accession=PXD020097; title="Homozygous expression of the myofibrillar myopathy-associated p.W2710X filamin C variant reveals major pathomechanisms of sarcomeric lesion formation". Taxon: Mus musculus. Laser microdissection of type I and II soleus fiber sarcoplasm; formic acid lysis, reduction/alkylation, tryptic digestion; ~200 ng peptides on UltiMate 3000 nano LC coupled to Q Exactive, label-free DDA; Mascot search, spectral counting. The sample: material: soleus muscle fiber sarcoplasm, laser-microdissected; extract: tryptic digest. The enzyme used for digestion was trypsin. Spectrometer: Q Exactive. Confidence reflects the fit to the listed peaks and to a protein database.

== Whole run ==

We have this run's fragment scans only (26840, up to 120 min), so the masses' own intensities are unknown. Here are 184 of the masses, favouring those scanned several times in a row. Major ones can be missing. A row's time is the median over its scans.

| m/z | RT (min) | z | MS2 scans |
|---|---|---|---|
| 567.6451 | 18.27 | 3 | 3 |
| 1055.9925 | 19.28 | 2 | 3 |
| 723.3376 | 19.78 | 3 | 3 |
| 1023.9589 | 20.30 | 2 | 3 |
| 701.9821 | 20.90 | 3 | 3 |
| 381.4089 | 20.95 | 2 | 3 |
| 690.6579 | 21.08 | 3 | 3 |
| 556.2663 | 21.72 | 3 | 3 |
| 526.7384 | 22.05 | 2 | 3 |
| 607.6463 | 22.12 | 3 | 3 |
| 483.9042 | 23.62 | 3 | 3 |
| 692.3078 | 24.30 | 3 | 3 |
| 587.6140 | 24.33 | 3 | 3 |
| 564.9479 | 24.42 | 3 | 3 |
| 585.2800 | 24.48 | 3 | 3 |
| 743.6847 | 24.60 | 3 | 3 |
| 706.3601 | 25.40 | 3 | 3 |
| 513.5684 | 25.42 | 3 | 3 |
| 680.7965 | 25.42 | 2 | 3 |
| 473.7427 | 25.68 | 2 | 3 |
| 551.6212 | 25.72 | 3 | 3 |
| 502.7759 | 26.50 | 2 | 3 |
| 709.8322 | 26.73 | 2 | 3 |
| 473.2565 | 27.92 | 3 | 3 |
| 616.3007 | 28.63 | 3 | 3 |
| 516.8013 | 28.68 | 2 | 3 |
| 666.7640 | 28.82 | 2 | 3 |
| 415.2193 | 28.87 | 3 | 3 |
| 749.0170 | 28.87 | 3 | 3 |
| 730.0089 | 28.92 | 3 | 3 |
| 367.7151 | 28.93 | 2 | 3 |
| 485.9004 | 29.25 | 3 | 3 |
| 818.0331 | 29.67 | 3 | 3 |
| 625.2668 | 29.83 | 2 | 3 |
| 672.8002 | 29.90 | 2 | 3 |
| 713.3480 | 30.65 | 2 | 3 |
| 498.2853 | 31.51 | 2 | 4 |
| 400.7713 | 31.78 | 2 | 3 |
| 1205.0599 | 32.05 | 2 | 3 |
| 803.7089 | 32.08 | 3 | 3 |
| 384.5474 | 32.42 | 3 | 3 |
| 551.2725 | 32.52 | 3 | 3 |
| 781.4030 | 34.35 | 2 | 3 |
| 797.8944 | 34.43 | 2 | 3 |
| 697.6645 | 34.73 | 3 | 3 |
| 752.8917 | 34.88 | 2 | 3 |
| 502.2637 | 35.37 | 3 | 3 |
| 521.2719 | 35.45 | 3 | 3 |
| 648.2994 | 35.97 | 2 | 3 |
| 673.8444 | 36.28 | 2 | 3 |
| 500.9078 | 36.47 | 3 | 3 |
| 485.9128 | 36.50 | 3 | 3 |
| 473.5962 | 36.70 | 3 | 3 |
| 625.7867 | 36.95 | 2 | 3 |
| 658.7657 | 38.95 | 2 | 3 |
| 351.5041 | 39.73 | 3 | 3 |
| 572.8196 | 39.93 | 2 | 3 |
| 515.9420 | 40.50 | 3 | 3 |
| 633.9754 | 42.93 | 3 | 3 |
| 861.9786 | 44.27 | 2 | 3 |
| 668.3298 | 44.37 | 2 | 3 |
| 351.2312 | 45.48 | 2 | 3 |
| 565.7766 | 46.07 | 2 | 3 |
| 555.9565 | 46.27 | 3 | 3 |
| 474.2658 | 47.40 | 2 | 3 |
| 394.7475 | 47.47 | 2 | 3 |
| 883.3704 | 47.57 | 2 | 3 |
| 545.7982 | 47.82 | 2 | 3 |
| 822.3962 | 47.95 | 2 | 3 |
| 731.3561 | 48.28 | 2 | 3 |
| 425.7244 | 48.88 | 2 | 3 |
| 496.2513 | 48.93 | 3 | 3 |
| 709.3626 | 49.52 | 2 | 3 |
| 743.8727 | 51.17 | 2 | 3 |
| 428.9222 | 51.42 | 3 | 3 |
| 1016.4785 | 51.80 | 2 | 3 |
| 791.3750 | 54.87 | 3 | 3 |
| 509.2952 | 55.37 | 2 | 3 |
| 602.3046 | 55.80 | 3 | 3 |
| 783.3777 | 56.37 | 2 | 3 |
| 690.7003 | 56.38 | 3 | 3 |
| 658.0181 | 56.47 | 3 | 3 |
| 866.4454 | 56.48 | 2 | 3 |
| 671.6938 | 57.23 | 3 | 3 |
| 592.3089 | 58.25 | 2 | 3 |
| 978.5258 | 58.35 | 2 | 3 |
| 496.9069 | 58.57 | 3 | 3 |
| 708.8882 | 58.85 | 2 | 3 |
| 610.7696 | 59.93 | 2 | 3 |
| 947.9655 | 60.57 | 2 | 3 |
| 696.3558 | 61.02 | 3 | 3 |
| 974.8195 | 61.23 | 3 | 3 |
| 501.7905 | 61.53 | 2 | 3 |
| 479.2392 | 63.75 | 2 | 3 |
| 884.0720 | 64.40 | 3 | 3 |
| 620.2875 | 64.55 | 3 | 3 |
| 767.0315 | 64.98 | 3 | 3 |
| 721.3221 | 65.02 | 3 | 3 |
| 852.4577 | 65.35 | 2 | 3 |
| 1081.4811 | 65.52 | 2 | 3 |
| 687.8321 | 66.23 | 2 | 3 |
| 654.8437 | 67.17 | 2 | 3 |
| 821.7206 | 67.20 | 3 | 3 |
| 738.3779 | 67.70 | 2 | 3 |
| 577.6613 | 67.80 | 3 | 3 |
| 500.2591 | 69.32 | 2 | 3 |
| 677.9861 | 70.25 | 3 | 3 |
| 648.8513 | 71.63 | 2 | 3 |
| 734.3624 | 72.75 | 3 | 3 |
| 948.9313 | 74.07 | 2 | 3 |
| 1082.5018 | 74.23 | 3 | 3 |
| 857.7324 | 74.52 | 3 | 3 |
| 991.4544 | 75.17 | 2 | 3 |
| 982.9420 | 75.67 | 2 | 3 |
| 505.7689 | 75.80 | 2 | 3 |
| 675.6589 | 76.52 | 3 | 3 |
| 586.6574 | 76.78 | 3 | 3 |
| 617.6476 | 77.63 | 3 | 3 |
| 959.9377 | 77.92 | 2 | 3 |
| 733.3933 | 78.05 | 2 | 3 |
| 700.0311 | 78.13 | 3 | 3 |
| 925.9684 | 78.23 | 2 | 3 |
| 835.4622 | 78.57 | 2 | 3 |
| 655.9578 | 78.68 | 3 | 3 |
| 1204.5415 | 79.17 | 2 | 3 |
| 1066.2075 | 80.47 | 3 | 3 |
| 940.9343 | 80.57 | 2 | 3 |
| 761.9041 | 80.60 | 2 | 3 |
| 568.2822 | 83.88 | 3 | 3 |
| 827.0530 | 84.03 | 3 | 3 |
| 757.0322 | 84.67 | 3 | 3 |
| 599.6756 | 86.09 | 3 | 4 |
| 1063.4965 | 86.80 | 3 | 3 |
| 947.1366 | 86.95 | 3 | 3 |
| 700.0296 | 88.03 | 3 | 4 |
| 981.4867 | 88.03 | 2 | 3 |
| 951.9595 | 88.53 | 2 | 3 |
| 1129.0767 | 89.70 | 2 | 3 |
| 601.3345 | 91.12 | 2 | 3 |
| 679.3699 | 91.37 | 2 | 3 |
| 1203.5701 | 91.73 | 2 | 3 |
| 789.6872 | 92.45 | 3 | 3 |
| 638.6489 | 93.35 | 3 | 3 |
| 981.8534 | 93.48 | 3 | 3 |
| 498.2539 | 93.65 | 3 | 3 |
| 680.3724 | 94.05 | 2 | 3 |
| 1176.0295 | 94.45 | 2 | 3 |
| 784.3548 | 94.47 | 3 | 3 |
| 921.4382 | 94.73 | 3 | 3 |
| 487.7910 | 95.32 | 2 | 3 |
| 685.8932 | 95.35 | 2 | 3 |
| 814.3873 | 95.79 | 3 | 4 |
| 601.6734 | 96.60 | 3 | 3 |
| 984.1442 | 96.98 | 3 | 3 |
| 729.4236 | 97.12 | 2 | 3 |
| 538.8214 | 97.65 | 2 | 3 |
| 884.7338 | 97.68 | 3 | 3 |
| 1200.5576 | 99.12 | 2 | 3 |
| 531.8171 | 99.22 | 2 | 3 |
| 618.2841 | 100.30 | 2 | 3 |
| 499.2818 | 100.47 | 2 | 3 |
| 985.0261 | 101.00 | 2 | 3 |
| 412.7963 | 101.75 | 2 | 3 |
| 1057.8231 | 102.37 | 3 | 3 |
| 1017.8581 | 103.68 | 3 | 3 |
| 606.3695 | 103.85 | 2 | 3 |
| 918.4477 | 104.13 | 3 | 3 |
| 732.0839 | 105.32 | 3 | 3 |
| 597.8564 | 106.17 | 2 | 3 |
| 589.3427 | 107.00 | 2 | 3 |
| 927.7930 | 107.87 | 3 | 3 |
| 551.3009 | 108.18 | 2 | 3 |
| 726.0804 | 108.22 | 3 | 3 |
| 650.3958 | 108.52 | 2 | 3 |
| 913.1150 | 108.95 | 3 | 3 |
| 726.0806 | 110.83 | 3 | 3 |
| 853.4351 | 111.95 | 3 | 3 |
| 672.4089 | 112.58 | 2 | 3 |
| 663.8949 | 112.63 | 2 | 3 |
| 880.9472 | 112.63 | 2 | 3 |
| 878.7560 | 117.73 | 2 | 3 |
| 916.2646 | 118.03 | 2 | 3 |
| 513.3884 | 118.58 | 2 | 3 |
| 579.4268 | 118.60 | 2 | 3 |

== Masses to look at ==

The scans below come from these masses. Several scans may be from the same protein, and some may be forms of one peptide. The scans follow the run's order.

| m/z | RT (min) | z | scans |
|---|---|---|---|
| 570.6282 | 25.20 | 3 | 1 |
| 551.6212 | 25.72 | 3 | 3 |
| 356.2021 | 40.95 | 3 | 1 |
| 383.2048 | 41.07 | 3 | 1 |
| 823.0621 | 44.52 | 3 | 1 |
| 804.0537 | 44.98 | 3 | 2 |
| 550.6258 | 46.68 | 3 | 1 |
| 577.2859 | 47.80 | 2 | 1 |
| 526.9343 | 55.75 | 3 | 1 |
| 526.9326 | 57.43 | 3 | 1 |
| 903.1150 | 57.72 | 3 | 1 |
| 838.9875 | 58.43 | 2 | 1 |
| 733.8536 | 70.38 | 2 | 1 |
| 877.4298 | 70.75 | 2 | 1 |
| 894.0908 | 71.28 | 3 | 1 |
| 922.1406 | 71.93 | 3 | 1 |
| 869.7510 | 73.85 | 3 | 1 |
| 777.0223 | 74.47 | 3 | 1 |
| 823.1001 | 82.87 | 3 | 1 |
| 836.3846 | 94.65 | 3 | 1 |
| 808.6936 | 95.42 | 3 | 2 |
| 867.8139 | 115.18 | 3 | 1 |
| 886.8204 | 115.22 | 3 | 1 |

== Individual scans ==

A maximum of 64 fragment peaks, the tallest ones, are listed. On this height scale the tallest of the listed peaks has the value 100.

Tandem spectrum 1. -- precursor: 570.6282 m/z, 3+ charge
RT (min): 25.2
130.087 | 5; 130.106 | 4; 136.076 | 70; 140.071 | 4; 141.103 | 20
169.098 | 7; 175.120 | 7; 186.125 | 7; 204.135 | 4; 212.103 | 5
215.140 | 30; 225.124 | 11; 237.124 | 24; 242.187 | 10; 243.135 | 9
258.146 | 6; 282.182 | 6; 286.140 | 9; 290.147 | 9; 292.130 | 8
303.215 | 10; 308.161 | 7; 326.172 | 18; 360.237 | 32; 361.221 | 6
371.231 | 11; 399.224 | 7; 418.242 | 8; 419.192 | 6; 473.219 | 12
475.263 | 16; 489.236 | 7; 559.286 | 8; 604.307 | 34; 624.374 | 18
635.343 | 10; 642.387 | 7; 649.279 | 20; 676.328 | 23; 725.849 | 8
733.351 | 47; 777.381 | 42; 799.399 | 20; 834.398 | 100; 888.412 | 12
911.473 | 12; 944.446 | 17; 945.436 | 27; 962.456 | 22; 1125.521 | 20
Identified fragments:
- y1 +K(+57.02), 204.14
- y2 +R, 360.24
- y3 +D, 475.26
- y4 +E, 604.31
- y5 +E, 733.35
- y6 +T, 834.40
- y7 +Q, 962.46
- y8 +Y, 1125.52
- b2 +IK, 242.19
- b3 +E, 371.23
- y1-H2O, 186.13
- y7-H2O, 944.45
- y7-NH3, 945.44
- y7-NH3++, 473.22
- y11-H2O++, 725.85
- internal LT, 215.14
- internal EL-H2O, 225.12
- internal EL, 243.14
- internal KE, 258.15
- internal YQ, 292.13
- imm. Y, 136.08
Assignment: IKELTYQTEEDRK(+57.02)
Match confidence: 60%
Close rivals: IKELTYQTEE(+57.02)DRK (5%)
Positional isomers that this scan does not fully resolve.

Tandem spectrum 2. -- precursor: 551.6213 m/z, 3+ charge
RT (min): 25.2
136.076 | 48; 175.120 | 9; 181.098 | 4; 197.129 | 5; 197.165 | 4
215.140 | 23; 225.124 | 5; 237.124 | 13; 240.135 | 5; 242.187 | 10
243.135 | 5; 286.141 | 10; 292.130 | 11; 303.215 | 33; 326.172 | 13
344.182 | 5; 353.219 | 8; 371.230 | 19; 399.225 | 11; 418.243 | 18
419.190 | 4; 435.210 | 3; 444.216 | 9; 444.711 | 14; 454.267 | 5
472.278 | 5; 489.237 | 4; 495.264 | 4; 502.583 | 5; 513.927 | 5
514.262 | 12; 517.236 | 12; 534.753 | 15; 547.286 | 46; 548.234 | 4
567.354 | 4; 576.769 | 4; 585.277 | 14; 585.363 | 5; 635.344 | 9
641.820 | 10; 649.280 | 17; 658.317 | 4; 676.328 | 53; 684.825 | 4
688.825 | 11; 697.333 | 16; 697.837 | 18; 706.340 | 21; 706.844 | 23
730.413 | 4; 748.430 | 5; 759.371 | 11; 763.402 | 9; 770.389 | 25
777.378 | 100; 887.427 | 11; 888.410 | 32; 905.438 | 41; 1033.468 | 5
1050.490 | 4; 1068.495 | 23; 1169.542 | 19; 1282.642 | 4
Identified fragments:
- y2 +RK, 303.22
- y3 +D, 418.24
- y4 +E, 547.29
- y5 +E, 676.33
- y6 +T, 777.38
- y7 +Q, 905.44
- y8 +Y, 1068.50
- y8++, 534.75
- y9 +T, 1169.54
- y9++, 585.28
- y10 +L, 1282.64
- y10++, 641.82
- y11++ +E, 706.34
- y12++ +K, 770.39
- y12+++, 513.93
- b2 +IK, 242.19
- b3 +E, 371.23
- b5 +LT, 585.36
- b6 +Y, 748.43
- y5-H2O, 658.32
- y6-H2O, 759.37
- y7-H2O, 887.43
- y7-NH3, 888.41
- y7-H2O++, 444.22
- y7-NH3++, 444.71
- y8-H2O, 1050.49
- y9-NH3++, 576.77
- y11-H2O++, 697.33
- b3-H2O, 353.22
- b5-H2O, 567.35
- b6-H2O, 730.41
- internal LT-H2O, 197.13
- internal LT, 215.14
- internal EL-H2O, 225.12
- internal EL, 243.14
- internal YQ, 292.13
- internal ELT-H2O, 326.17
- internal ELT, 344.18
- internal KELT, 472.28
- imm. Y, 136.08
- y11-H2O++ isotope, 697.84
- y11++ isotope, 706.84
Assignment: IKELTYQTEEDRK
Match confidence: 99%

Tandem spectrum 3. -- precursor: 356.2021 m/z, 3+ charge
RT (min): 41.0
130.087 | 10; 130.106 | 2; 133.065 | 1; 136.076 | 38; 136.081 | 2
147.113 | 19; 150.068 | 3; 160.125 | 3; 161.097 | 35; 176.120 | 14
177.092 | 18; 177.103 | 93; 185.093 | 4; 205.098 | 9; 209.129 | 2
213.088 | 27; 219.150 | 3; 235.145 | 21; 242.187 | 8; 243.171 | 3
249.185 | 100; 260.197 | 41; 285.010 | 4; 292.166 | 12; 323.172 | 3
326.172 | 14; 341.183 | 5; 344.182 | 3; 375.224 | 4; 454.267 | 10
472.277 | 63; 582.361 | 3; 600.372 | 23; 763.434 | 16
Identified fragments:
- y1 +K, 147.11
- y2 +L, 260.20
- y3 +D, 375.22
- y4 +P, 472.28
- y5 +K, 600.37
- y6 +Y, 763.43
- b2 +GF, 205.10
- y1-NH3, 130.09
- y2-H2O, 242.19
- y2-NH3, 243.17
- y4-H2O, 454.27
- y5-H2O, 582.36
- a2, 177.10
- internal PD-CO, 185.09
- internal PD, 213.09
- internal YK, 292.17
- internal PDL, 326.17
- internal KPD, 341.18
- imm. Y, 136.08
Assignment: GFVYKPDLK
Match confidence: 99%

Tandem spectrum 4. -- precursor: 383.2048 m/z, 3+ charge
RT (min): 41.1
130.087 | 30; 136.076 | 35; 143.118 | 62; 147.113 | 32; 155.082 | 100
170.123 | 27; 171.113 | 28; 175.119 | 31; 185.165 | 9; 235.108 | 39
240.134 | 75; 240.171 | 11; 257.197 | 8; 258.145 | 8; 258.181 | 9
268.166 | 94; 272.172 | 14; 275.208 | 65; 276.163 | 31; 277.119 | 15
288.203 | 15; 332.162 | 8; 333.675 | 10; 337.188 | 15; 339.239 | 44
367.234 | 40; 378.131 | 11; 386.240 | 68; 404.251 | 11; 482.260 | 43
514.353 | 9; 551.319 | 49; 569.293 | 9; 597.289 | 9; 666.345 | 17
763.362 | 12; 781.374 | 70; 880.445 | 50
Identified fragments:
- y1 +K, 147.11
- y2 +K, 275.21
- y3 +E, 404.25
- y4 +F, 551.32
- y4++, 276.16
- y5 +D, 666.35
- y5++, 333.68
- y6 +D, 781.37
- y7 +V, 880.45
- b2 +PG, 155.08
- b3 +L, 268.17
- b4 +V, 367.23
- b5 +D, 482.26
- b6 +D, 597.29
- y1-NH3, 130.09
- y2-H2O, 257.20
- y2-NH3, 258.18
- y3-H2O, 386.24
- y6-H2O, 763.36
- a3, 240.17
- a4, 339.24
- a6, 569.29
- internal GL-CO, 143.12
- internal GL, 171.11
- internal EK-H2O, 240.13
- internal EK, 258.15
- internal FE, 277.12
- internal DDF, 378.13
Assignment: PGLVDDFEKK
Match confidence: 99%

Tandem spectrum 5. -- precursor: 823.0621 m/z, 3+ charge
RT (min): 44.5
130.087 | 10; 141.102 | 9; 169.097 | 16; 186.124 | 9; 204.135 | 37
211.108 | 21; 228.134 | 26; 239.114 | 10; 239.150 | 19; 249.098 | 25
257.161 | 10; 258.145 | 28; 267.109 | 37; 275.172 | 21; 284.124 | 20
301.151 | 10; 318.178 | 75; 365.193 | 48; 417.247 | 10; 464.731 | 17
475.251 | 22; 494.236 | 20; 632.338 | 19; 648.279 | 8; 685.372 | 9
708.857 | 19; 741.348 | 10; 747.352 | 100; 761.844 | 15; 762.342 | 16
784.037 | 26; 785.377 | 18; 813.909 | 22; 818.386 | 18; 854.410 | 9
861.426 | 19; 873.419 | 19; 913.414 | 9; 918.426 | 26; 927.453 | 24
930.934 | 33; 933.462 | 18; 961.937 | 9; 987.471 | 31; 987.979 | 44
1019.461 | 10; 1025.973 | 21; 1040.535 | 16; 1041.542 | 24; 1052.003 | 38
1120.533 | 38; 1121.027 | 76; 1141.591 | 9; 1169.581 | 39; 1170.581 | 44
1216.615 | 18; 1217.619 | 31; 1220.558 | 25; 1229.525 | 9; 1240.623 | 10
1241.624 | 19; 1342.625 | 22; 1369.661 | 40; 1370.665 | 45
Identified fragments: no assignments
Assignment: no confident match

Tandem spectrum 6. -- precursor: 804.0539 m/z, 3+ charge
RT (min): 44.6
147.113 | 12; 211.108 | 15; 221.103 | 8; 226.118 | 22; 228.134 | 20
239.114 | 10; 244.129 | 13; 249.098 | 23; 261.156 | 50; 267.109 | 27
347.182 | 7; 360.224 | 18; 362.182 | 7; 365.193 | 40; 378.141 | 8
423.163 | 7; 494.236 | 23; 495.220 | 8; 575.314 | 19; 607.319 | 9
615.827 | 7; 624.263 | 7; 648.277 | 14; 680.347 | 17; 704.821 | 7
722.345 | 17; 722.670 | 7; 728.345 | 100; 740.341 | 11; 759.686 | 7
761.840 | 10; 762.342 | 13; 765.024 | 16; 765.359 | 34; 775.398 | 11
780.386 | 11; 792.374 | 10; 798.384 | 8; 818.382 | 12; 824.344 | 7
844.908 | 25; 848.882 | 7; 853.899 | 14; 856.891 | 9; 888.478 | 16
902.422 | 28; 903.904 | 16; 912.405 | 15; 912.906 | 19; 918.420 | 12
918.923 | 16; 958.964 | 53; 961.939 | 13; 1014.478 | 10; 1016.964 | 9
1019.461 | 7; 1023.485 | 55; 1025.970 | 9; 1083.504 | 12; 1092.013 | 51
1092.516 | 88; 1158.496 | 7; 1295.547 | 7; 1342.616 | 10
Identified fragments:
- y1 +K, 147.11
- y2 +N, 261.16
- y3 +V, 360.22
- y5 +SQ, 575.31
- y7 +AE, 775.40
- y8 +I, 888.48
- y11++ +RAD, 615.83
- y12++ +E, 680.35
- y14++ +AE, 780.39
- y15++ +E, 844.91
- y16++ +D, 902.42
- y17++ +L, 958.96
- y18++ +E, 1023.49
- y19++ +H, 1092.01
- y19+++, 728.35
- b2 +VQ, 228.13
- b3 +H, 365.19
- b4 +E, 494.24
- b5 +L, 607.32
- b6 +D, 722.35
- b13++, 761.84
- b14++ +I, 818.38
- b15++ +A, 853.90
- b16++ +E, 918.42
- b17++ +S, 961.94
- b18++ +Q, 1025.97
- y2-NH3, 244.13
- y18-H2O++, 1014.48
- y19-NH3++, 1083.50
- b2-NH3, 211.11
- b3-H2O, 347.18
- b18-H2O++, 1016.96
- parent-NH3+++, 798.38
- internal HE-CO, 239.11
- internal HE-H2O, 249.10
- internal HE, 267.11
- internal HELD, 495.22
- b13++ isotope, 762.34
- b16++ isotope, 918.92
- y19++ isotope, 1092.52
Assignment: VQHELDEAEERADIAESQVNK
Match confidence: 99%

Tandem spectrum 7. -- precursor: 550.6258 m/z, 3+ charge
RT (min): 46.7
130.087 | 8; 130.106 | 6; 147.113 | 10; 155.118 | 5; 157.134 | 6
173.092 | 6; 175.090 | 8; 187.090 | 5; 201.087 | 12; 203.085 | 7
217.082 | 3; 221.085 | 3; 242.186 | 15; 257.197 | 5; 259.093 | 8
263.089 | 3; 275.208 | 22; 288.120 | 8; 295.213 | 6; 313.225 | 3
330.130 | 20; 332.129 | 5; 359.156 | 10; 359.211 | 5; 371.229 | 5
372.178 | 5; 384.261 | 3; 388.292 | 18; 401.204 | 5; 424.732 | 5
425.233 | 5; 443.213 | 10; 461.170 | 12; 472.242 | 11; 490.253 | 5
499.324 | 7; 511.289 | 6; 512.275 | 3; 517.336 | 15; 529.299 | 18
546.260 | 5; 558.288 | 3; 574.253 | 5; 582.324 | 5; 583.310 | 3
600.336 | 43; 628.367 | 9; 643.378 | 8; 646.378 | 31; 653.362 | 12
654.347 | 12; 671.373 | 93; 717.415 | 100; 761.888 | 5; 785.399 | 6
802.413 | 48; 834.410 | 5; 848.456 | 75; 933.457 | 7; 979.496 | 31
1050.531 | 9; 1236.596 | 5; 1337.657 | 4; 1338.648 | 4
Identified fragments:
- y1 +K, 147.11
- y2 +K, 275.21
- y3 +L, 388.29
- y4 +E, 517.34
- y5 +E, 646.38
- y6 +A, 717.42
- y6++, 359.21
- y7 +M, 848.46
- y7++, 424.73
- y8 +M, 979.50
- y8++, 490.25
- y9 +A, 1050.53
- y11 +DA, 1236.60
- y12 +T, 1337.66
- b3 +KAI, 313.23
- b5 +TD, 529.30
- b6 +A, 600.34
- b7 +A, 671.37
- b8 +M, 802.41
- b9 +M, 933.46
- y1-NH3, 130.09
- y2-H2O, 257.20
- y4-H2O, 499.32
- y5-H2O, 628.37
- b3-H2O, 295.21
- b5-H2O, 511.29
- b5-NH3, 512.28
- b6-H2O, 582.32
- b6-NH3, 583.31
- b7-H2O, 653.36
- b7-NH3, 654.35
- a7, 643.38
- internal AE-CO, 173.09
- internal AM-CO, 175.09
- internal AE, 201.09
- internal AM, 203.09
- internal TD, 217.08
- internal LK, 242.19
- internal EE, 259.09
- internal MM, 263.09
- internal TDA, 288.12
- internal AEE, 330.13
- internal MAE, 332.13
- internal TDAA, 359.16
- internal ELK, 371.23
- internal EEL, 372.18
- internal AITD, 401.20
- internal AEEL, 443.21
- internal MAEE, 461.17
- y7++ isotope, 425.23
Assignment: KAITDAAMMAEELKK
Match confidence: 99%

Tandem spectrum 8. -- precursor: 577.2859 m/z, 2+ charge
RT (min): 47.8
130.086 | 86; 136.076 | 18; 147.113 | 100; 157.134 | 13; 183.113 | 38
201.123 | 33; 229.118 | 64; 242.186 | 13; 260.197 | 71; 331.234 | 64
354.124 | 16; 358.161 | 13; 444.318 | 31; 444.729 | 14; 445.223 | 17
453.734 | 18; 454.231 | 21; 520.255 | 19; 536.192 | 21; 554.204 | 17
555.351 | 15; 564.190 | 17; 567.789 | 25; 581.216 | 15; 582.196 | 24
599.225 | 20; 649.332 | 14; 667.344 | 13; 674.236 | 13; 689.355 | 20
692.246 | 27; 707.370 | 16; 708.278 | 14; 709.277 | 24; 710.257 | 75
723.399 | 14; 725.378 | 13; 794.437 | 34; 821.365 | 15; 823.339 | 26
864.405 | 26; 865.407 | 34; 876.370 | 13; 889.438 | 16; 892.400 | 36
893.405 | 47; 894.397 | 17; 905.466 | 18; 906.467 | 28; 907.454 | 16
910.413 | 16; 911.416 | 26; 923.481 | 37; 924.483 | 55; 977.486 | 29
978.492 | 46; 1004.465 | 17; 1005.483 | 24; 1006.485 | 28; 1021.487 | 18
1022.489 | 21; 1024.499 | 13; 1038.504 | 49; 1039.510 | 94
Identified fragments: no assignments
Assignment: not identified

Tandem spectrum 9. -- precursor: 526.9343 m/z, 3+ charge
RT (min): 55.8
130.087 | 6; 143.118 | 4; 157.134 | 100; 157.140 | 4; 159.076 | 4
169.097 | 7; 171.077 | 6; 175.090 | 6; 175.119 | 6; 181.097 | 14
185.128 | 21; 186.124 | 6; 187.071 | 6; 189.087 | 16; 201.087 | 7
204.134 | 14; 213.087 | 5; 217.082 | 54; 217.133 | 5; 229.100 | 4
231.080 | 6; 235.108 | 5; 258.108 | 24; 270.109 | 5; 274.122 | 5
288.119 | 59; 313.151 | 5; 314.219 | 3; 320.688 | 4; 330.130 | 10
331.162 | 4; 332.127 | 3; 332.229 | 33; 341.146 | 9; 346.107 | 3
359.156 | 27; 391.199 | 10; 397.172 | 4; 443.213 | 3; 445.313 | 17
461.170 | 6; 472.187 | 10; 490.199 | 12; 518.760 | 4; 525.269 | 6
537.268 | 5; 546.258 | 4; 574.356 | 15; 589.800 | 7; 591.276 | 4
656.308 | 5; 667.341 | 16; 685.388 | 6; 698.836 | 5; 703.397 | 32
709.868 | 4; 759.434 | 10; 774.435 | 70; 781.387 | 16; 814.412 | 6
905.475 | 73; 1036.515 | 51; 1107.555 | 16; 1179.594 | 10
Identified fragments:
- y1 +K(+57.02), 204.13
- y2 +K, 332.23
- y3 +L, 445.31
- y4 +E, 574.36
- y5 +E, 703.40
- y6 +A, 774.44
- y7 +M, 905.48
- y8 +M, 1036.52
- y8++, 518.76
- y9 +A, 1107.56
- y10++ +A, 589.80
- b2 +AI, 185.13
- y1-H2O, 186.12
- y2-H2O, 314.22
- y5-H2O, 685.39
- b6-H2O, 525.27
- b7-H2O, 656.31
- a2, 157.13
- internal DA-CO, 159.08
- internal DA, 187.07
- internal TD-CO, 189.09
- internal AE, 201.09
- internal TD, 217.08
- internal DAA, 258.11
- internal TDA-H2O, 270.11
- internal AAM, 274.12
- internal TDA, 288.12
- internal AEE, 330.13
- internal MAE, 332.13
- internal TDAA, 359.16
- internal AEEL, 443.21
- internal MAEE, 461.17
Assignment: AITDAAMMAEELKK(+57.02)
Match confidence: 70%

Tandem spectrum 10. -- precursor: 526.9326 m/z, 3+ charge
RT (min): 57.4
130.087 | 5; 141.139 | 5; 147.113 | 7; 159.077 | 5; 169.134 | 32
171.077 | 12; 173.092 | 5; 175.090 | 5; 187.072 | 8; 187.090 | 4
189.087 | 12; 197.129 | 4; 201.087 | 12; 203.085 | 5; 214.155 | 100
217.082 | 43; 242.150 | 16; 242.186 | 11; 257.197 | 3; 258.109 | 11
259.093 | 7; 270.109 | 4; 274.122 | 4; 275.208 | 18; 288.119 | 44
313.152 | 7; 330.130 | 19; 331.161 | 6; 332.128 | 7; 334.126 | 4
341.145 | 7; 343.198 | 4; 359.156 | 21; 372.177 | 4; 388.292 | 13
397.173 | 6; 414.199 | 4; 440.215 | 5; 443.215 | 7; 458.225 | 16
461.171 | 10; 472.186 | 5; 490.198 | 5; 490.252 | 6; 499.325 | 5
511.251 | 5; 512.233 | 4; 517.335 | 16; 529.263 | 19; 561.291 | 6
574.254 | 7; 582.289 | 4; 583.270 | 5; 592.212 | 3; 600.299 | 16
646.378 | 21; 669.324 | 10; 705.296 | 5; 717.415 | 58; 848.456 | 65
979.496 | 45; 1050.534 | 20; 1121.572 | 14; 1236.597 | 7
Compared with scan 7, this peptide measures about 71.08 Da lighter. Shared peaks include that scan's y4, y5, y6, y7, y8, y8++, y9 and y11. Moved by the same mass: that scan's b3 to 242.15 (b2 here), b5 to 458.23 (b4 here), b6 to 529.26 (b5 here), b7 to 600.30 (b6 here).
Identified fragments:
- y1 +K, 147.11
- y2 +K, 275.21
- y3 +L, 388.29
- y4 +E, 517.34
- y5 +E, 646.38
- y6 +A, 717.42
- y7 +M, 848.46
- y8 +M, 979.50
- y8++, 490.25
- y9 +A, 1050.53
- y10 +A, 1121.57
- y10++, 561.29
- y11 +D, 1236.60
- y12++ +T, 669.32
- b2 +(+57.02)-AI, 242.15
- b3 +T, 343.20
- b4 +D, 458.23
- b5 +A, 529.26
- b6 +A, 600.30
- y1-NH3, 130.09
- y2-H2O, 257.20
- y4-H2O, 499.33
- b4-H2O, 440.22
- b5-H2O, 511.25
- b6-H2O, 582.29
- a2, 214.16
- internal DA-CO, 159.08
- internal AE-CO, 173.09
- internal AM-CO, 175.09
- internal DA, 187.07
- internal TD-CO, 189.09
- internal AE, 201.09
- internal AM, 203.09
- internal TD, 217.08
- internal LK, 242.19
- internal DAA, 258.11
- internal EE, 259.09
- internal TDA-H2O, 270.11
- internal AAM, 274.12
- internal TDA, 288.12
- internal AEE, 330.13
- internal MAE, 332.13
- internal AMM, 334.13
- internal TDAA, 359.16
- internal EEL, 372.18
- internal AEEL, 443.22
- internal MAEE, 461.17
Assignment: (+57.02)-AITDAAMMAEELKK
Match confidence: 70%

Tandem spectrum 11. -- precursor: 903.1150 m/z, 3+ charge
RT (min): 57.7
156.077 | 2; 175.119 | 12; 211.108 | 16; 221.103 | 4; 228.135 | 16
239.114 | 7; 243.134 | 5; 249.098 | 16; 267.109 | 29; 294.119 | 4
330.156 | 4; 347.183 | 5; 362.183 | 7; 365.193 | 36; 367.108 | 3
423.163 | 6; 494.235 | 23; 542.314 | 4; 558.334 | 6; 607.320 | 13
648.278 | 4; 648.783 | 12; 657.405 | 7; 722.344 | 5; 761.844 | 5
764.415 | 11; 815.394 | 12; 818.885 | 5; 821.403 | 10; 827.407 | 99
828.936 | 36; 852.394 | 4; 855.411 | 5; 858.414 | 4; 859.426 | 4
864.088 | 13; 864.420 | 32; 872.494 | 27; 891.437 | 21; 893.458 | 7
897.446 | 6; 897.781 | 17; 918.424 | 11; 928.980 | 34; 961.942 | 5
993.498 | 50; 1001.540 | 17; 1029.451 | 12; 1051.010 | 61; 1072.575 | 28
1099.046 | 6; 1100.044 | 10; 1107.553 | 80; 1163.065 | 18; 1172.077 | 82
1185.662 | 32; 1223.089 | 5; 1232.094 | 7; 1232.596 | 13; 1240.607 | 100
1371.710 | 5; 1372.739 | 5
Compared with scan 6, this peptide measures about 297.18 Da heavier. Recurring here: scan 6's b2, b3, b4, b5, b6, b13++, b16++ and b17++. Moved by the same mass: scan 6's y2 to 558.33 (y4 here), y3 to 657.41 (y5 here), y5 to 872.49 (y7 here), y7 to 1072.58 (y9 here), y8 to 1185.66 (y10 here).
Identified fragments:
- y1 +R, 175.12
- y4 +NK(+27.99)L, 558.33
- y5 +V, 657.41
- y7 +SQ, 872.49
- y8 +E, 1001.54
- y9 +A, 1072.58
- y10 +I, 1185.66
- y13++ +RAD, 764.42
- y14++ +E, 828.94
- y15++ +E, 893.46
- y16++ +A, 928.98
- y17++ +E, 993.50
- y18++ +D, 1051.01
- y19++ +L, 1107.55
- y20++ +E, 1172.08
- y21++ +H, 1240.61
- y21+++, 827.41
- b2 +VQ, 228.14
- b3 +H, 365.19
- b4 +E, 494.24
- b5 +L, 607.32
- b6 +D, 722.34
- b13++, 761.84
- b16++ +IAE, 918.42
- b17++ +S, 961.94
- y19-NH3++, 1099.05
- y20-H2O++, 1163.07
- y21-NH3++, 1232.09
- b2-NH3, 211.11
- b3-H2O, 347.18
- parent-NH3+++, 897.45
- internal HE-CO, 239.11
- internal EL, 243.13
- internal HE-H2O, 249.10
- internal HE, 267.11
- parent-NH3+++ isotope, 897.78
- y21-NH3++ isotope, 1232.60
Assignment: VQHELDEAEERADIAESQVNK(+27.99)LR
Match confidence: 85%

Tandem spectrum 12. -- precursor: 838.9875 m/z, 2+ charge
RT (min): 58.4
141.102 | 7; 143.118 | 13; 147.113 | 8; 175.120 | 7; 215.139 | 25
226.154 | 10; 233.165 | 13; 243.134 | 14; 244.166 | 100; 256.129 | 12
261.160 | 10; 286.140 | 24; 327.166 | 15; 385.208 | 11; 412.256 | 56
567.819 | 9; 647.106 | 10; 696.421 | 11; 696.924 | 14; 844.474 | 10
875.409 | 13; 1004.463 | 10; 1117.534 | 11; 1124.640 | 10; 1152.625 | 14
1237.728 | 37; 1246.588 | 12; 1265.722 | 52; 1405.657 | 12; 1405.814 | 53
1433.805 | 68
Identified fragments:
- y1 +K, 147.11
- y2 +P, 244.17
- y4 +PA, 412.26
- y13++, 696.42
- b2 +(+57.02)-LD, 286.14
- b3 +V, 385.21
- b11, 1265.72
- b13 +PA, 1433.81
- y2-H2O, 226.15
- b10-H2O++, 567.82
- a1, 143.12
- a11, 1237.73
- a13, 1405.81
- internal TL, 215.14
- y13++ isotope, 696.92
Assignment: (+57.02)-LDVTARPIQTLPAPK
Match confidence: 35%

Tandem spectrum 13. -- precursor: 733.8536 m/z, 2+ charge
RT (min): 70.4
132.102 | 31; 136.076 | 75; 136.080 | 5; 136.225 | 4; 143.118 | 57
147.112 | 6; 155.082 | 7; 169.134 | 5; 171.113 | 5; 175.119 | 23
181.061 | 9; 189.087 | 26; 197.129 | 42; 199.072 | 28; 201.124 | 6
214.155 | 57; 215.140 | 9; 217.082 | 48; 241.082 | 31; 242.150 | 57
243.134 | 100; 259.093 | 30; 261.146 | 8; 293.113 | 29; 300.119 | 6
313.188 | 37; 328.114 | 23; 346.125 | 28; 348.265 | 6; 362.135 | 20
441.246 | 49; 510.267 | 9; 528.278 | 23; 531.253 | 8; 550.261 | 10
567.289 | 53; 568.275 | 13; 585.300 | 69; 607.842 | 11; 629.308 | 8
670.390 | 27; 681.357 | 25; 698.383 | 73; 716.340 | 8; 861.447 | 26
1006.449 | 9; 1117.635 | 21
Identified fragments:
- y1 +L, 132.10
- y2 +E, 261.15
- b1 +(+57.02)-L, 171.11
- b2 +A, 242.15
- b3 +A, 313.19
- b4 +Q, 441.25
- b5 +S, 528.28
- b6 +G, 585.30
- b7 +L, 698.38
- b8 +Y, 861.45
- y2-H2O, 243.13
- b5-H2O, 510.27
- b6-H2O, 567.29
- b6-NH3, 568.28
- b7-NH3, 681.36
- a1, 143.12
- a2, 214.16
- a7, 670.39
- internal ES-CO, 189.09
- internal ES-H2O, 199.07
- internal ES, 217.08
- internal EE-H2O, 241.08
- internal EE, 259.09
- internal YE, 293.11
- internal ESE-H2O, 328.11
- internal ESE, 346.13
- imm. Y, 136.08
Assignment: (+57.02)-LAAQSGLYESEEL
Match confidence: 90%

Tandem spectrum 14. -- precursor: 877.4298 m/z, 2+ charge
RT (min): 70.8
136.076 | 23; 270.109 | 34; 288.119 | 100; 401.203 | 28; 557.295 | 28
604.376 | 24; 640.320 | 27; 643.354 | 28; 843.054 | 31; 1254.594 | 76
Identified fragments:
- y11, 1254.59
- b3 +(+27.99)-TTG, 288.12
- b4 +L, 401.20
- b6 +VG, 557.30
- b3-H2O, 270.11
Assignment: (+27.99)-TTGLVGLAVC(+57.02)DTPHER
Match confidence: 35%

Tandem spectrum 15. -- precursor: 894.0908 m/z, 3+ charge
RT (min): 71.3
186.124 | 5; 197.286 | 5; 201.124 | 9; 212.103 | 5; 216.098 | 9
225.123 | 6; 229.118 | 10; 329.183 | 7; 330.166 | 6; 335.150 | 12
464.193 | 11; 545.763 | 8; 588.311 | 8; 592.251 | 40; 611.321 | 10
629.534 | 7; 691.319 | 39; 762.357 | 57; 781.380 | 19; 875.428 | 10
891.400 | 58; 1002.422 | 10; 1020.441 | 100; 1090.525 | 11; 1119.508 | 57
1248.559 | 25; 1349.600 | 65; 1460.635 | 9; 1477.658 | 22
Identified fragments:
- y2 +C(+57.02)R, 335.15
- y3 +E, 464.19
- y4 +Q, 592.25
- y5 +V, 691.32
- y7 +EA, 891.40
- y8 +E, 1020.44
- y9 +V, 1119.51
- y10 +E, 1248.56
- y11 +T, 1349.60
- y12 +Q, 1477.66
- b1 +(+57.02)-K, 186.12
- b7, 875.43
- b9 +SQ, 1090.53
- b9++, 545.76
- b13++, 781.38
- y8-H2O, 1002.42
- y12-NH3, 1460.64
- internal LS, 201.12
- internal SQ, 216.10
- internal DL, 229.12
- internal LSQ, 329.18
- internal TEV, 330.17
Assignment: (+57.02)-KKM(+15.99)DADLSQLQTEVEEAVQEC(+57.02)R
Match confidence: 90%

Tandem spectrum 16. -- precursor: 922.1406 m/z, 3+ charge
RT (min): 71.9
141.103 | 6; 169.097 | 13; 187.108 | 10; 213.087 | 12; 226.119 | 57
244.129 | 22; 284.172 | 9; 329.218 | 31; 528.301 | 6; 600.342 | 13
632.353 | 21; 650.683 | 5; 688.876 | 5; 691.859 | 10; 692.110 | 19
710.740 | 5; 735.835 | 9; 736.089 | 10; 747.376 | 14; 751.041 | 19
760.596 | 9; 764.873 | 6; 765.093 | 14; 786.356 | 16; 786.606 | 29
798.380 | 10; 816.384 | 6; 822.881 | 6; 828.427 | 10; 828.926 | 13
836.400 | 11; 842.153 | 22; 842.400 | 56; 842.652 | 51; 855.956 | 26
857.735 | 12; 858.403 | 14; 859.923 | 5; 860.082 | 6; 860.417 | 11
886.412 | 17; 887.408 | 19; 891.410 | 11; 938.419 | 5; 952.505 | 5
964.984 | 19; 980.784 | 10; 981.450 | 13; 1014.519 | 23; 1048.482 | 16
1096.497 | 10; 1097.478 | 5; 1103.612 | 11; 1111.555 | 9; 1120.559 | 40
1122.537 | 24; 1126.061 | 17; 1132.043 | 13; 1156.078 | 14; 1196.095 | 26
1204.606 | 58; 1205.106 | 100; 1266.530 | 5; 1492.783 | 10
Identified fragments:
- y2 +HK, 284.17
- y13, 1492.78
- y14++ +Y, 828.43
- y16++ +SW, 964.98
- y17++ +V, 1014.52
- y19++ +PD, 1120.56
- y20++ +A, 1156.08
- y21++ +P, 1204.61
- b2 +VS, 187.11
- b3 +G, 244.13
- y21-NH3++, 1196.10
- b2-H2O, 169.10
- b3-H2O, 226.12
- b21-NH3++, 1111.56
- y14++ isotope, 828.93
- y21++ isotope, 1205.11
Assignment: VSGLPAPDVSWYLNGRPVQSDELHK
Match confidence: 90%

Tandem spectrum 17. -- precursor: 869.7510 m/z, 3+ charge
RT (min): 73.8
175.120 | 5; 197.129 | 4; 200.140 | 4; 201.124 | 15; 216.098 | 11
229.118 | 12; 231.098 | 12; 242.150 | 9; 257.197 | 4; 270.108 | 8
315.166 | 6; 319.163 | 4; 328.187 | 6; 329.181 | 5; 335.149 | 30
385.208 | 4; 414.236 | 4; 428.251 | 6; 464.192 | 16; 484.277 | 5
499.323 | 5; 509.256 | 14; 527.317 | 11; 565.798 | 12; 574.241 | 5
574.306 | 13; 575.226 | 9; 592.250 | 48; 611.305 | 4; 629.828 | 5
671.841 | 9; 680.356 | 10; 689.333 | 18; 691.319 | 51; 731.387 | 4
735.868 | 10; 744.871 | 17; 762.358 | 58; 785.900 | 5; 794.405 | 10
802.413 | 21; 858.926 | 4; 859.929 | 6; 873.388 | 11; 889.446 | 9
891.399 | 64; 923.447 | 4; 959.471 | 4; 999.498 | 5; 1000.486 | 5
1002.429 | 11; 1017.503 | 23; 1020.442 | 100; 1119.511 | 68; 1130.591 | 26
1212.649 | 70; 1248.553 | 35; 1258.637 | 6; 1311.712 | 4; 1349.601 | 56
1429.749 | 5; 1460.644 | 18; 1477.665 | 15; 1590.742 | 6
Compared with scan 15, the neutral mass is about 73.02 Da lighter. Recurring here: that scan's y4, y5, y7, y8, y9, y10, y11 and y12. Moved by the same mass, divided by the ion's charge: scan 15's b7 to 802.41, b9 to 1017.50, b9++ to 509.26, b13++ to 744.87.
Identified fragments:
- y1 +R, 175.12
- y2 +C(+57.02), 335.15
- y3 +E, 464.19
- y4 +Q, 592.25
- y5 +V, 691.32
- y6 +A, 762.36
- y7 +E, 891.40
- y8 +E, 1020.44
- y9 +V, 1119.51
- y10 +E, 1248.55
- y11 +T, 1349.60
- y12 +Q, 1477.67
- y13 +L, 1590.74
- b2 +KK, 257.20
- b5 +MDA, 574.31
- b6 +D, 689.33
- b7 +L, 802.41
- b8 +S, 889.45
- b9 +Q, 1017.50
- b9++, 509.26
- b10 +L, 1130.59
- b10++, 565.80
- b11 +Q, 1258.64
- b11++, 629.83
- b12++ +T, 680.36
- b13++ +E, 744.87
- b14++ +V, 794.41
- b15++ +E, 858.93
- b16++ +E, 923.45
- y4-H2O, 574.24
- y4-NH3, 575.23
- y7-H2O, 873.39
- y8-H2O, 1002.43
- y12-NH3, 1460.64
- b9-H2O, 999.50
- b9-NH3, 1000.49
- b12-NH3++, 671.84
- b13-H2O++, 735.87
- b14-NH3++, 785.90
- internal LS, 201.12
- internal SQ, 216.10
- internal DL, 229.12
- internal TE, 231.10
- internal QL, 242.15
- internal LSQ, 329.18
Assignment: KKMDADLSQLQTEVEEAVQEC(+57.02)R
Match confidence: 99%
Further peaks fit a co-eluting peptide: AKDIVPGDIVEIAVGDK/2 at m/z 869.98, with b2 200.14, b3 315.17, y3 319.16, b4 428.25, b5 527.32, y12 1212.65, y13 1311.71

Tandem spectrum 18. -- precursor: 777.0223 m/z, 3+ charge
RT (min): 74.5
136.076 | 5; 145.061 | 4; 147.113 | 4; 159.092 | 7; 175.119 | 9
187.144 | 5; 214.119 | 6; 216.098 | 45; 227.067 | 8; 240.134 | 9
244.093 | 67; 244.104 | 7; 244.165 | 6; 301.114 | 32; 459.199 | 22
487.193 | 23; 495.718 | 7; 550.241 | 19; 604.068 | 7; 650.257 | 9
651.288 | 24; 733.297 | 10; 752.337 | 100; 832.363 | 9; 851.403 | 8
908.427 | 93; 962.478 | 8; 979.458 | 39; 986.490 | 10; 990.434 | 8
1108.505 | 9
Identified fragments:
- y1 +R, 175.12
- y4 +C(+57.02)NT, 550.24
- y5 +T, 651.29
- y6 +T, 752.34
- y7 +V, 851.40
- y8 +G, 908.43
- y9 +A, 979.46
- y10 +E, 1108.51
- b2 +(+57.02)-DA, 244.09
- b3 +G, 301.11
- b4 +W, 487.19
- b5 +Y, 650.26
- b6-H2O, 733.30
- b7-H2O, 832.36
- b9-H2O, 990.43
- a1, 145.06
- a2, 216.10
- a4, 459.20
- internal VN, 214.12
- imm. Y, 136.08
- imm. W, 159.09
Assignment: (+57.02)-DAGWYTVSAVNEAGVTTC(+57.02)NTR
Match confidence: 70%

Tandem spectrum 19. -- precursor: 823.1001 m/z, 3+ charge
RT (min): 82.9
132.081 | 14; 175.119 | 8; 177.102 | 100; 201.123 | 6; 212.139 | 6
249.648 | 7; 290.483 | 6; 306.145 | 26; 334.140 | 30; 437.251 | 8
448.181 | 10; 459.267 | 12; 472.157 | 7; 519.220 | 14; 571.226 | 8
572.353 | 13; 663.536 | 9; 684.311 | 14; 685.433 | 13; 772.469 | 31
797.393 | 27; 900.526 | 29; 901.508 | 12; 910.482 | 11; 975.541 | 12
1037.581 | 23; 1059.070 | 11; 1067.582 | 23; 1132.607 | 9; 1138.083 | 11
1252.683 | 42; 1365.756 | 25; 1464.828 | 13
Identified fragments:
- y1 +R, 175.12
- y4 +GNI, 459.27
- y5 +L, 572.35
- y6 +L, 685.43
- y7 +S, 772.47
- y8 +Q, 900.53
- y9 +H, 1037.58
- y11 +SQ, 1252.68
- y12 +I, 1365.76
- y13 +V, 1464.83
- y16++ +LSH, 901.51
- y19++ +NAF, 1067.58
- b2 +(+57.02)-FE, 334.14
- b3 +N, 448.18
- b4 +A, 519.22
- y19-NH3++, 1059.07
- b20-H2O++, 1138.08
- a1, 177.10
- a2, 306.15
- internal LS, 201.12
- internal LSHV, 437.25
Assignment: (+57.02)-FENAFLSHVISQHQSLLGNIR
Match confidence: 70%

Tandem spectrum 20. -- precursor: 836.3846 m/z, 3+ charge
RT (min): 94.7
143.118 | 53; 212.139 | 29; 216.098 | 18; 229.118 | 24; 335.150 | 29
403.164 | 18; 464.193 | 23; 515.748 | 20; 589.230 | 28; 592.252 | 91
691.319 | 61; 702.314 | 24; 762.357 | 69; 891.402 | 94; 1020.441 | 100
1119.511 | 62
Against scan 17, this peptide measures about 100.10 Da lighter. Shared peaks include that scan's y2, y3, y4, y5, y6, y7, y8 and y9. Moved by the same mass, divided by the ion's charge: scan 17's b6 to 589.23 (b5 here), b7 to 702.31 (b6 here), b10++ to 515.75 (b9++ here).
Identified fragments:
- y2 +C(+57.02)R, 335.15
- y3 +E, 464.19
- y4 +Q, 592.25
- y5 +V, 691.32
- y6 +A, 762.36
- y7 +E, 891.40
- y8 +E, 1020.44
- y9 +V, 1119.51
- b3 +K(+27.99)MD, 403.16
- b5 +AD, 589.23
- b6 +L, 702.31
- b9++ +SQL, 515.75
- internal SQ, 216.10
- internal DL, 229.12
Assignment: K(+27.99)MDADLSQLQTEVEEAVQEC(+57.02)R
Match confidence: 50%
Close rivals: (+27.99)-KMDADLSQLQTEVEEAVQEC(+57.02)R (35%)
Positional isomers that this scan does not fully resolve.

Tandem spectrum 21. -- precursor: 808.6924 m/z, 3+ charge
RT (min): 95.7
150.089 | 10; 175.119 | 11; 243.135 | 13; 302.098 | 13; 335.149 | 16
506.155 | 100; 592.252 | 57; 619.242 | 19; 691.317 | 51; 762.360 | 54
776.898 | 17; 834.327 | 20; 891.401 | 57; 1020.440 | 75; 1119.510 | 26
Against scan 15, this peptide measures about 256.20 Da lighter. Recurring here: scan 15's y2, y4, y5, y7, y8 and y9. Shifted by that mass: that scan's b7 to 619.24 (b5 here), b9 to 834.33 (b7 here).
Identified fragments:
- y1 +R, 175.12
- y2 +C(+57.02), 335.15
- y4 +QE, 592.25
- y5 +V, 691.32
- y6 +A, 762.36
- y7 +E, 891.40
- y8 +E, 1020.44
- y9 +V, 1119.51
- b4, 506.16
- b5 +L, 619.24
- b7 +SQ, 834.33
- internal DAD, 302.10
Assignment: (+57.02)-M(+15.99)DADLSQLQTEVEEAVQEC(+57.02)R
Match confidence: 70%

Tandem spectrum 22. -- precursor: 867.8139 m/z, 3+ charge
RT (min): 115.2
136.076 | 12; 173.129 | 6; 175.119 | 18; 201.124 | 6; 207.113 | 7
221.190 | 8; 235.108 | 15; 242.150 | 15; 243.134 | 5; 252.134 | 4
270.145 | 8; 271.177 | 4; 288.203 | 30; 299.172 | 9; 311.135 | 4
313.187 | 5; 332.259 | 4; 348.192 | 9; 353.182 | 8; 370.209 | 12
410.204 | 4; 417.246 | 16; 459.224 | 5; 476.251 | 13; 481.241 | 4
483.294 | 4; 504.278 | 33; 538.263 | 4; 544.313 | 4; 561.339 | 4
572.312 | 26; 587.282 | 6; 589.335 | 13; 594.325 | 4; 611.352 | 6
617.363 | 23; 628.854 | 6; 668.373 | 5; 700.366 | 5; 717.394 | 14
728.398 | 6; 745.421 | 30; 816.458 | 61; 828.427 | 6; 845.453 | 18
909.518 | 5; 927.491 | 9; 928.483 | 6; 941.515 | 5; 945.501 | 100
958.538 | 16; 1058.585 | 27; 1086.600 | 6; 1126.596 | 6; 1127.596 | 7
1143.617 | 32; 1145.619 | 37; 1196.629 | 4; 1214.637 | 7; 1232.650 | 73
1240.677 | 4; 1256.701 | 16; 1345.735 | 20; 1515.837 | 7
Identified fragments:
- y1 +R, 175.12
- y2 +L, 288.20
- y3 +E, 417.25
- y4 +S, 504.28
- y5 +L, 617.36
- y6 +Q, 745.42
- y7 +A, 816.46
- y8 +E, 945.50
- y9 +I, 1058.59
- y10 +S, 1145.62
- y11 +S, 1232.65
- y12 +I, 1345.74
- y14 +GL, 1515.84
- b2 +YA, 235.11
- b3 +L, 348.19
- b4 +Q, 476.25
- b5 +L, 589.34
- b6 +Q, 717.39
- b7 +Q, 845.45
- b8 +I, 958.54
- b9 +Q, 1086.60
- b10 +G, 1143.62
- b11 +L, 1256.70
- y2-NH3, 271.18
- y6-NH3, 728.40
- y8-H2O, 927.49
- y8-NH3, 928.48
- y11-H2O, 1214.64
- b4-NH3, 459.22
- b5-NH3, 572.31
- b6-NH3, 700.37
- b7-NH3, 828.43
- b8-NH3, 941.52
- b10-NH3, 1126.60
- a2, 207.11
- a5, 561.34
- internal IS-CO, 173.13
- internal IS, 201.12
- internal LQ, 242.15
- internal IE, 243.13
- internal IQG, 299.17
- internal ALQ, 313.19
- internal QLQ, 370.21
- internal LQLQ, 483.29
- imm. Y, 136.08
- b10-NH3 isotope, 1127.60
Assignment: YALQLQQIQGLISSIEAQLSELR
Match confidence: 99%

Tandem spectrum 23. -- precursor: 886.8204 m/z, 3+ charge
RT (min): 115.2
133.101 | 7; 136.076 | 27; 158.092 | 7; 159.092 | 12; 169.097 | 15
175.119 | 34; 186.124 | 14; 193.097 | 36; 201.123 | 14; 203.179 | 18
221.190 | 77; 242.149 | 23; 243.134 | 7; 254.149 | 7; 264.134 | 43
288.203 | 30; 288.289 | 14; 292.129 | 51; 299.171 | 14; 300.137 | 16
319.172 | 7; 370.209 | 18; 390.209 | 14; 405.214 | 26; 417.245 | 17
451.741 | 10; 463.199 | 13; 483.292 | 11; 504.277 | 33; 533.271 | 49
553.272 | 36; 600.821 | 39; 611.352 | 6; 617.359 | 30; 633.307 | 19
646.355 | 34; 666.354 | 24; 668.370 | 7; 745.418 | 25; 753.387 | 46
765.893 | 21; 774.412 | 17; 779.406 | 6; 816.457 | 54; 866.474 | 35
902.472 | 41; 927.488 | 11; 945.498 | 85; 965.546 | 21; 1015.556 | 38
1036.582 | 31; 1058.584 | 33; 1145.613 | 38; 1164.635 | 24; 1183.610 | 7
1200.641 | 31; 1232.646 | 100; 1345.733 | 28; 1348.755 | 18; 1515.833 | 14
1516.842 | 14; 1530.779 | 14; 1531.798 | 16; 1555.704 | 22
Compared with scan 22, this peptide measures about 57.02 Da heavier. Shared peaks include scan 22's y6, y7, y8, y9, y10, y11, y12 and y14. Moved by the same mass: scan 22's b2 to 292.13, b3 to 405.21, b4 to 533.27, b5 to 646.36, b6 to 774.41.
Identified fragments:
- y1 +R, 175.12
- y2 +L, 288.20
- y3 +E, 417.25
- y4 +S, 504.28
- y5 +L, 617.36
- y6 +Q, 745.42
- y7 +A, 816.46
- y8 +E, 945.50
- y9 +I, 1058.58
- y10 +S, 1145.61
- y11 +S, 1232.65
- y12 +I, 1345.73
- y14 +GL, 1515.83
- b2 +(+57.02)-YA, 292.13
- b3 +L, 405.21
- b4 +Q, 533.27
- b5 +L, 646.36
- b6 +Q, 774.41
- b7 +Q, 902.47
- b8 +I, 1015.56
- b10 +QG, 1200.64
- y1-NH3, 158.09
- y8-H2O, 927.49
- b10-NH3, 1183.61
- a1, 193.10
- a2, 264.13
- internal IS, 201.12
- internal LQ, 242.15
- internal IE, 243.13
- internal IQG, 299.17
- internal QLQ, 370.21
- internal LQLQ, 483.29
- imm. Y, 136.08
- y14 isotope, 1516.84
Assignment: (+57.02)-YALQLQQIQGLISSIEAQLSELR
Match confidence: 55%

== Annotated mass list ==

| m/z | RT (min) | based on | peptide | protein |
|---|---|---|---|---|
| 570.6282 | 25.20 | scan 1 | IKELTYQTEEDRK(+57.02) (uncertain) | Myh7, if the peptide is right |
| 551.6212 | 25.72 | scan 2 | IKELTYQTEEDRK | Myh7 |
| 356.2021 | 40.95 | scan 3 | GFVYKPDLK | Fbn1 |
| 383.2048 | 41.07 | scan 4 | PGLVDDFEKK | Atp5pd |
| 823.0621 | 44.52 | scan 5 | unlabelled | - |
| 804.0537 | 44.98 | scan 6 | VQHELDEAEERADIAESQVNK | Myh7 (or a close relative) |
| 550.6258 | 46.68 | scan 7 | KAITDAAMMAEELKK | Myh7 (or a close relative) |
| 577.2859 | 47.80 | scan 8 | unlabelled | - |
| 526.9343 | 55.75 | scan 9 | AITDAAMMAEELKK(+57.02) (uncertain) | Myh7 (or a close relative), if the peptide is right |
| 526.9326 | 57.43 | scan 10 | (+57.02)-AITDAAMMAEELKK (uncertain) | Myh7 (or a close relative), if the peptide is right |
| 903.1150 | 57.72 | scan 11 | VQHELDEAEERADIAESQVNK(+27.99)LR | Myh7 (or a close relative) |
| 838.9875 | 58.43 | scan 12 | (+57.02)-LDVTARPIQTLPAPK (only a guess) | Myot, if the peptide is right |
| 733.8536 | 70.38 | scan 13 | (+57.02)-LAAQSGLYESEEL | Myot |
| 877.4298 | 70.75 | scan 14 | (+27.99)-TTGLVGLAVC(+57.02)DTPHER (only a guess) | Ndufa5, if the peptide is right |
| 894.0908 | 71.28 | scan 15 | (+57.02)-KKM(+15.99)DADLSQLQTEVEEAVQEC(+57.02)R | Myh7 |
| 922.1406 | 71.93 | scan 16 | VSGLPAPDVSWYLNGRPVQSDELHK | Myot |
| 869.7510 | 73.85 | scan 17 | KKMDADLSQLQTEVEEAVQEC(+57.02)R | Myh7 |
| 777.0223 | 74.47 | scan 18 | (+57.02)-DAGWYTVSAVNEAGVTTC(+57.02)NTR (uncertain) | Myot, if the peptide is right |
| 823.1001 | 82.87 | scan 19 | (+57.02)-FENAFLSHVISQHQSLLGNIR (uncertain) | Atp5f1a, if the peptide is right |
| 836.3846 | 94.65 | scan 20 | K(+27.99)MDADLSQLQTEVEEAVQEC(+57.02)R (site uncertain) | Myh7 |
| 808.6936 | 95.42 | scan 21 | (+57.02)-M(+15.99)DADLSQLQTEVEEAVQEC(+57.02)R (uncertain) | Myh7, if the peptide is right |
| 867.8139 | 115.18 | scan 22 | YALQLQQIQGLISSIEAQLSELR | - |
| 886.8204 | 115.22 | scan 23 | (+57.02)-YALQLQQIQGLISSIEAQLSELR (uncertain) | - |

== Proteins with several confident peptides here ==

- Scans 2, 6, 7, 11, 15, 17 and 20: 6 peptides of Myosin-7 (Myh7, Q91Z83). These scans cover residues 1728-1749, 1757-1771, 1847-1859 and 1899-1921 of its 1935 residues. 3 of the peptides could also come from a close relative. Scans 1, 9, 10 and 21 may belong here too.
- Scans 13 and 16: 2 peptides of Myotilin (Myot, Q9JIF9). These scans cover residues 271-295 and 484-496 of its 496 residues. Scans 12 and 18 may belong here too.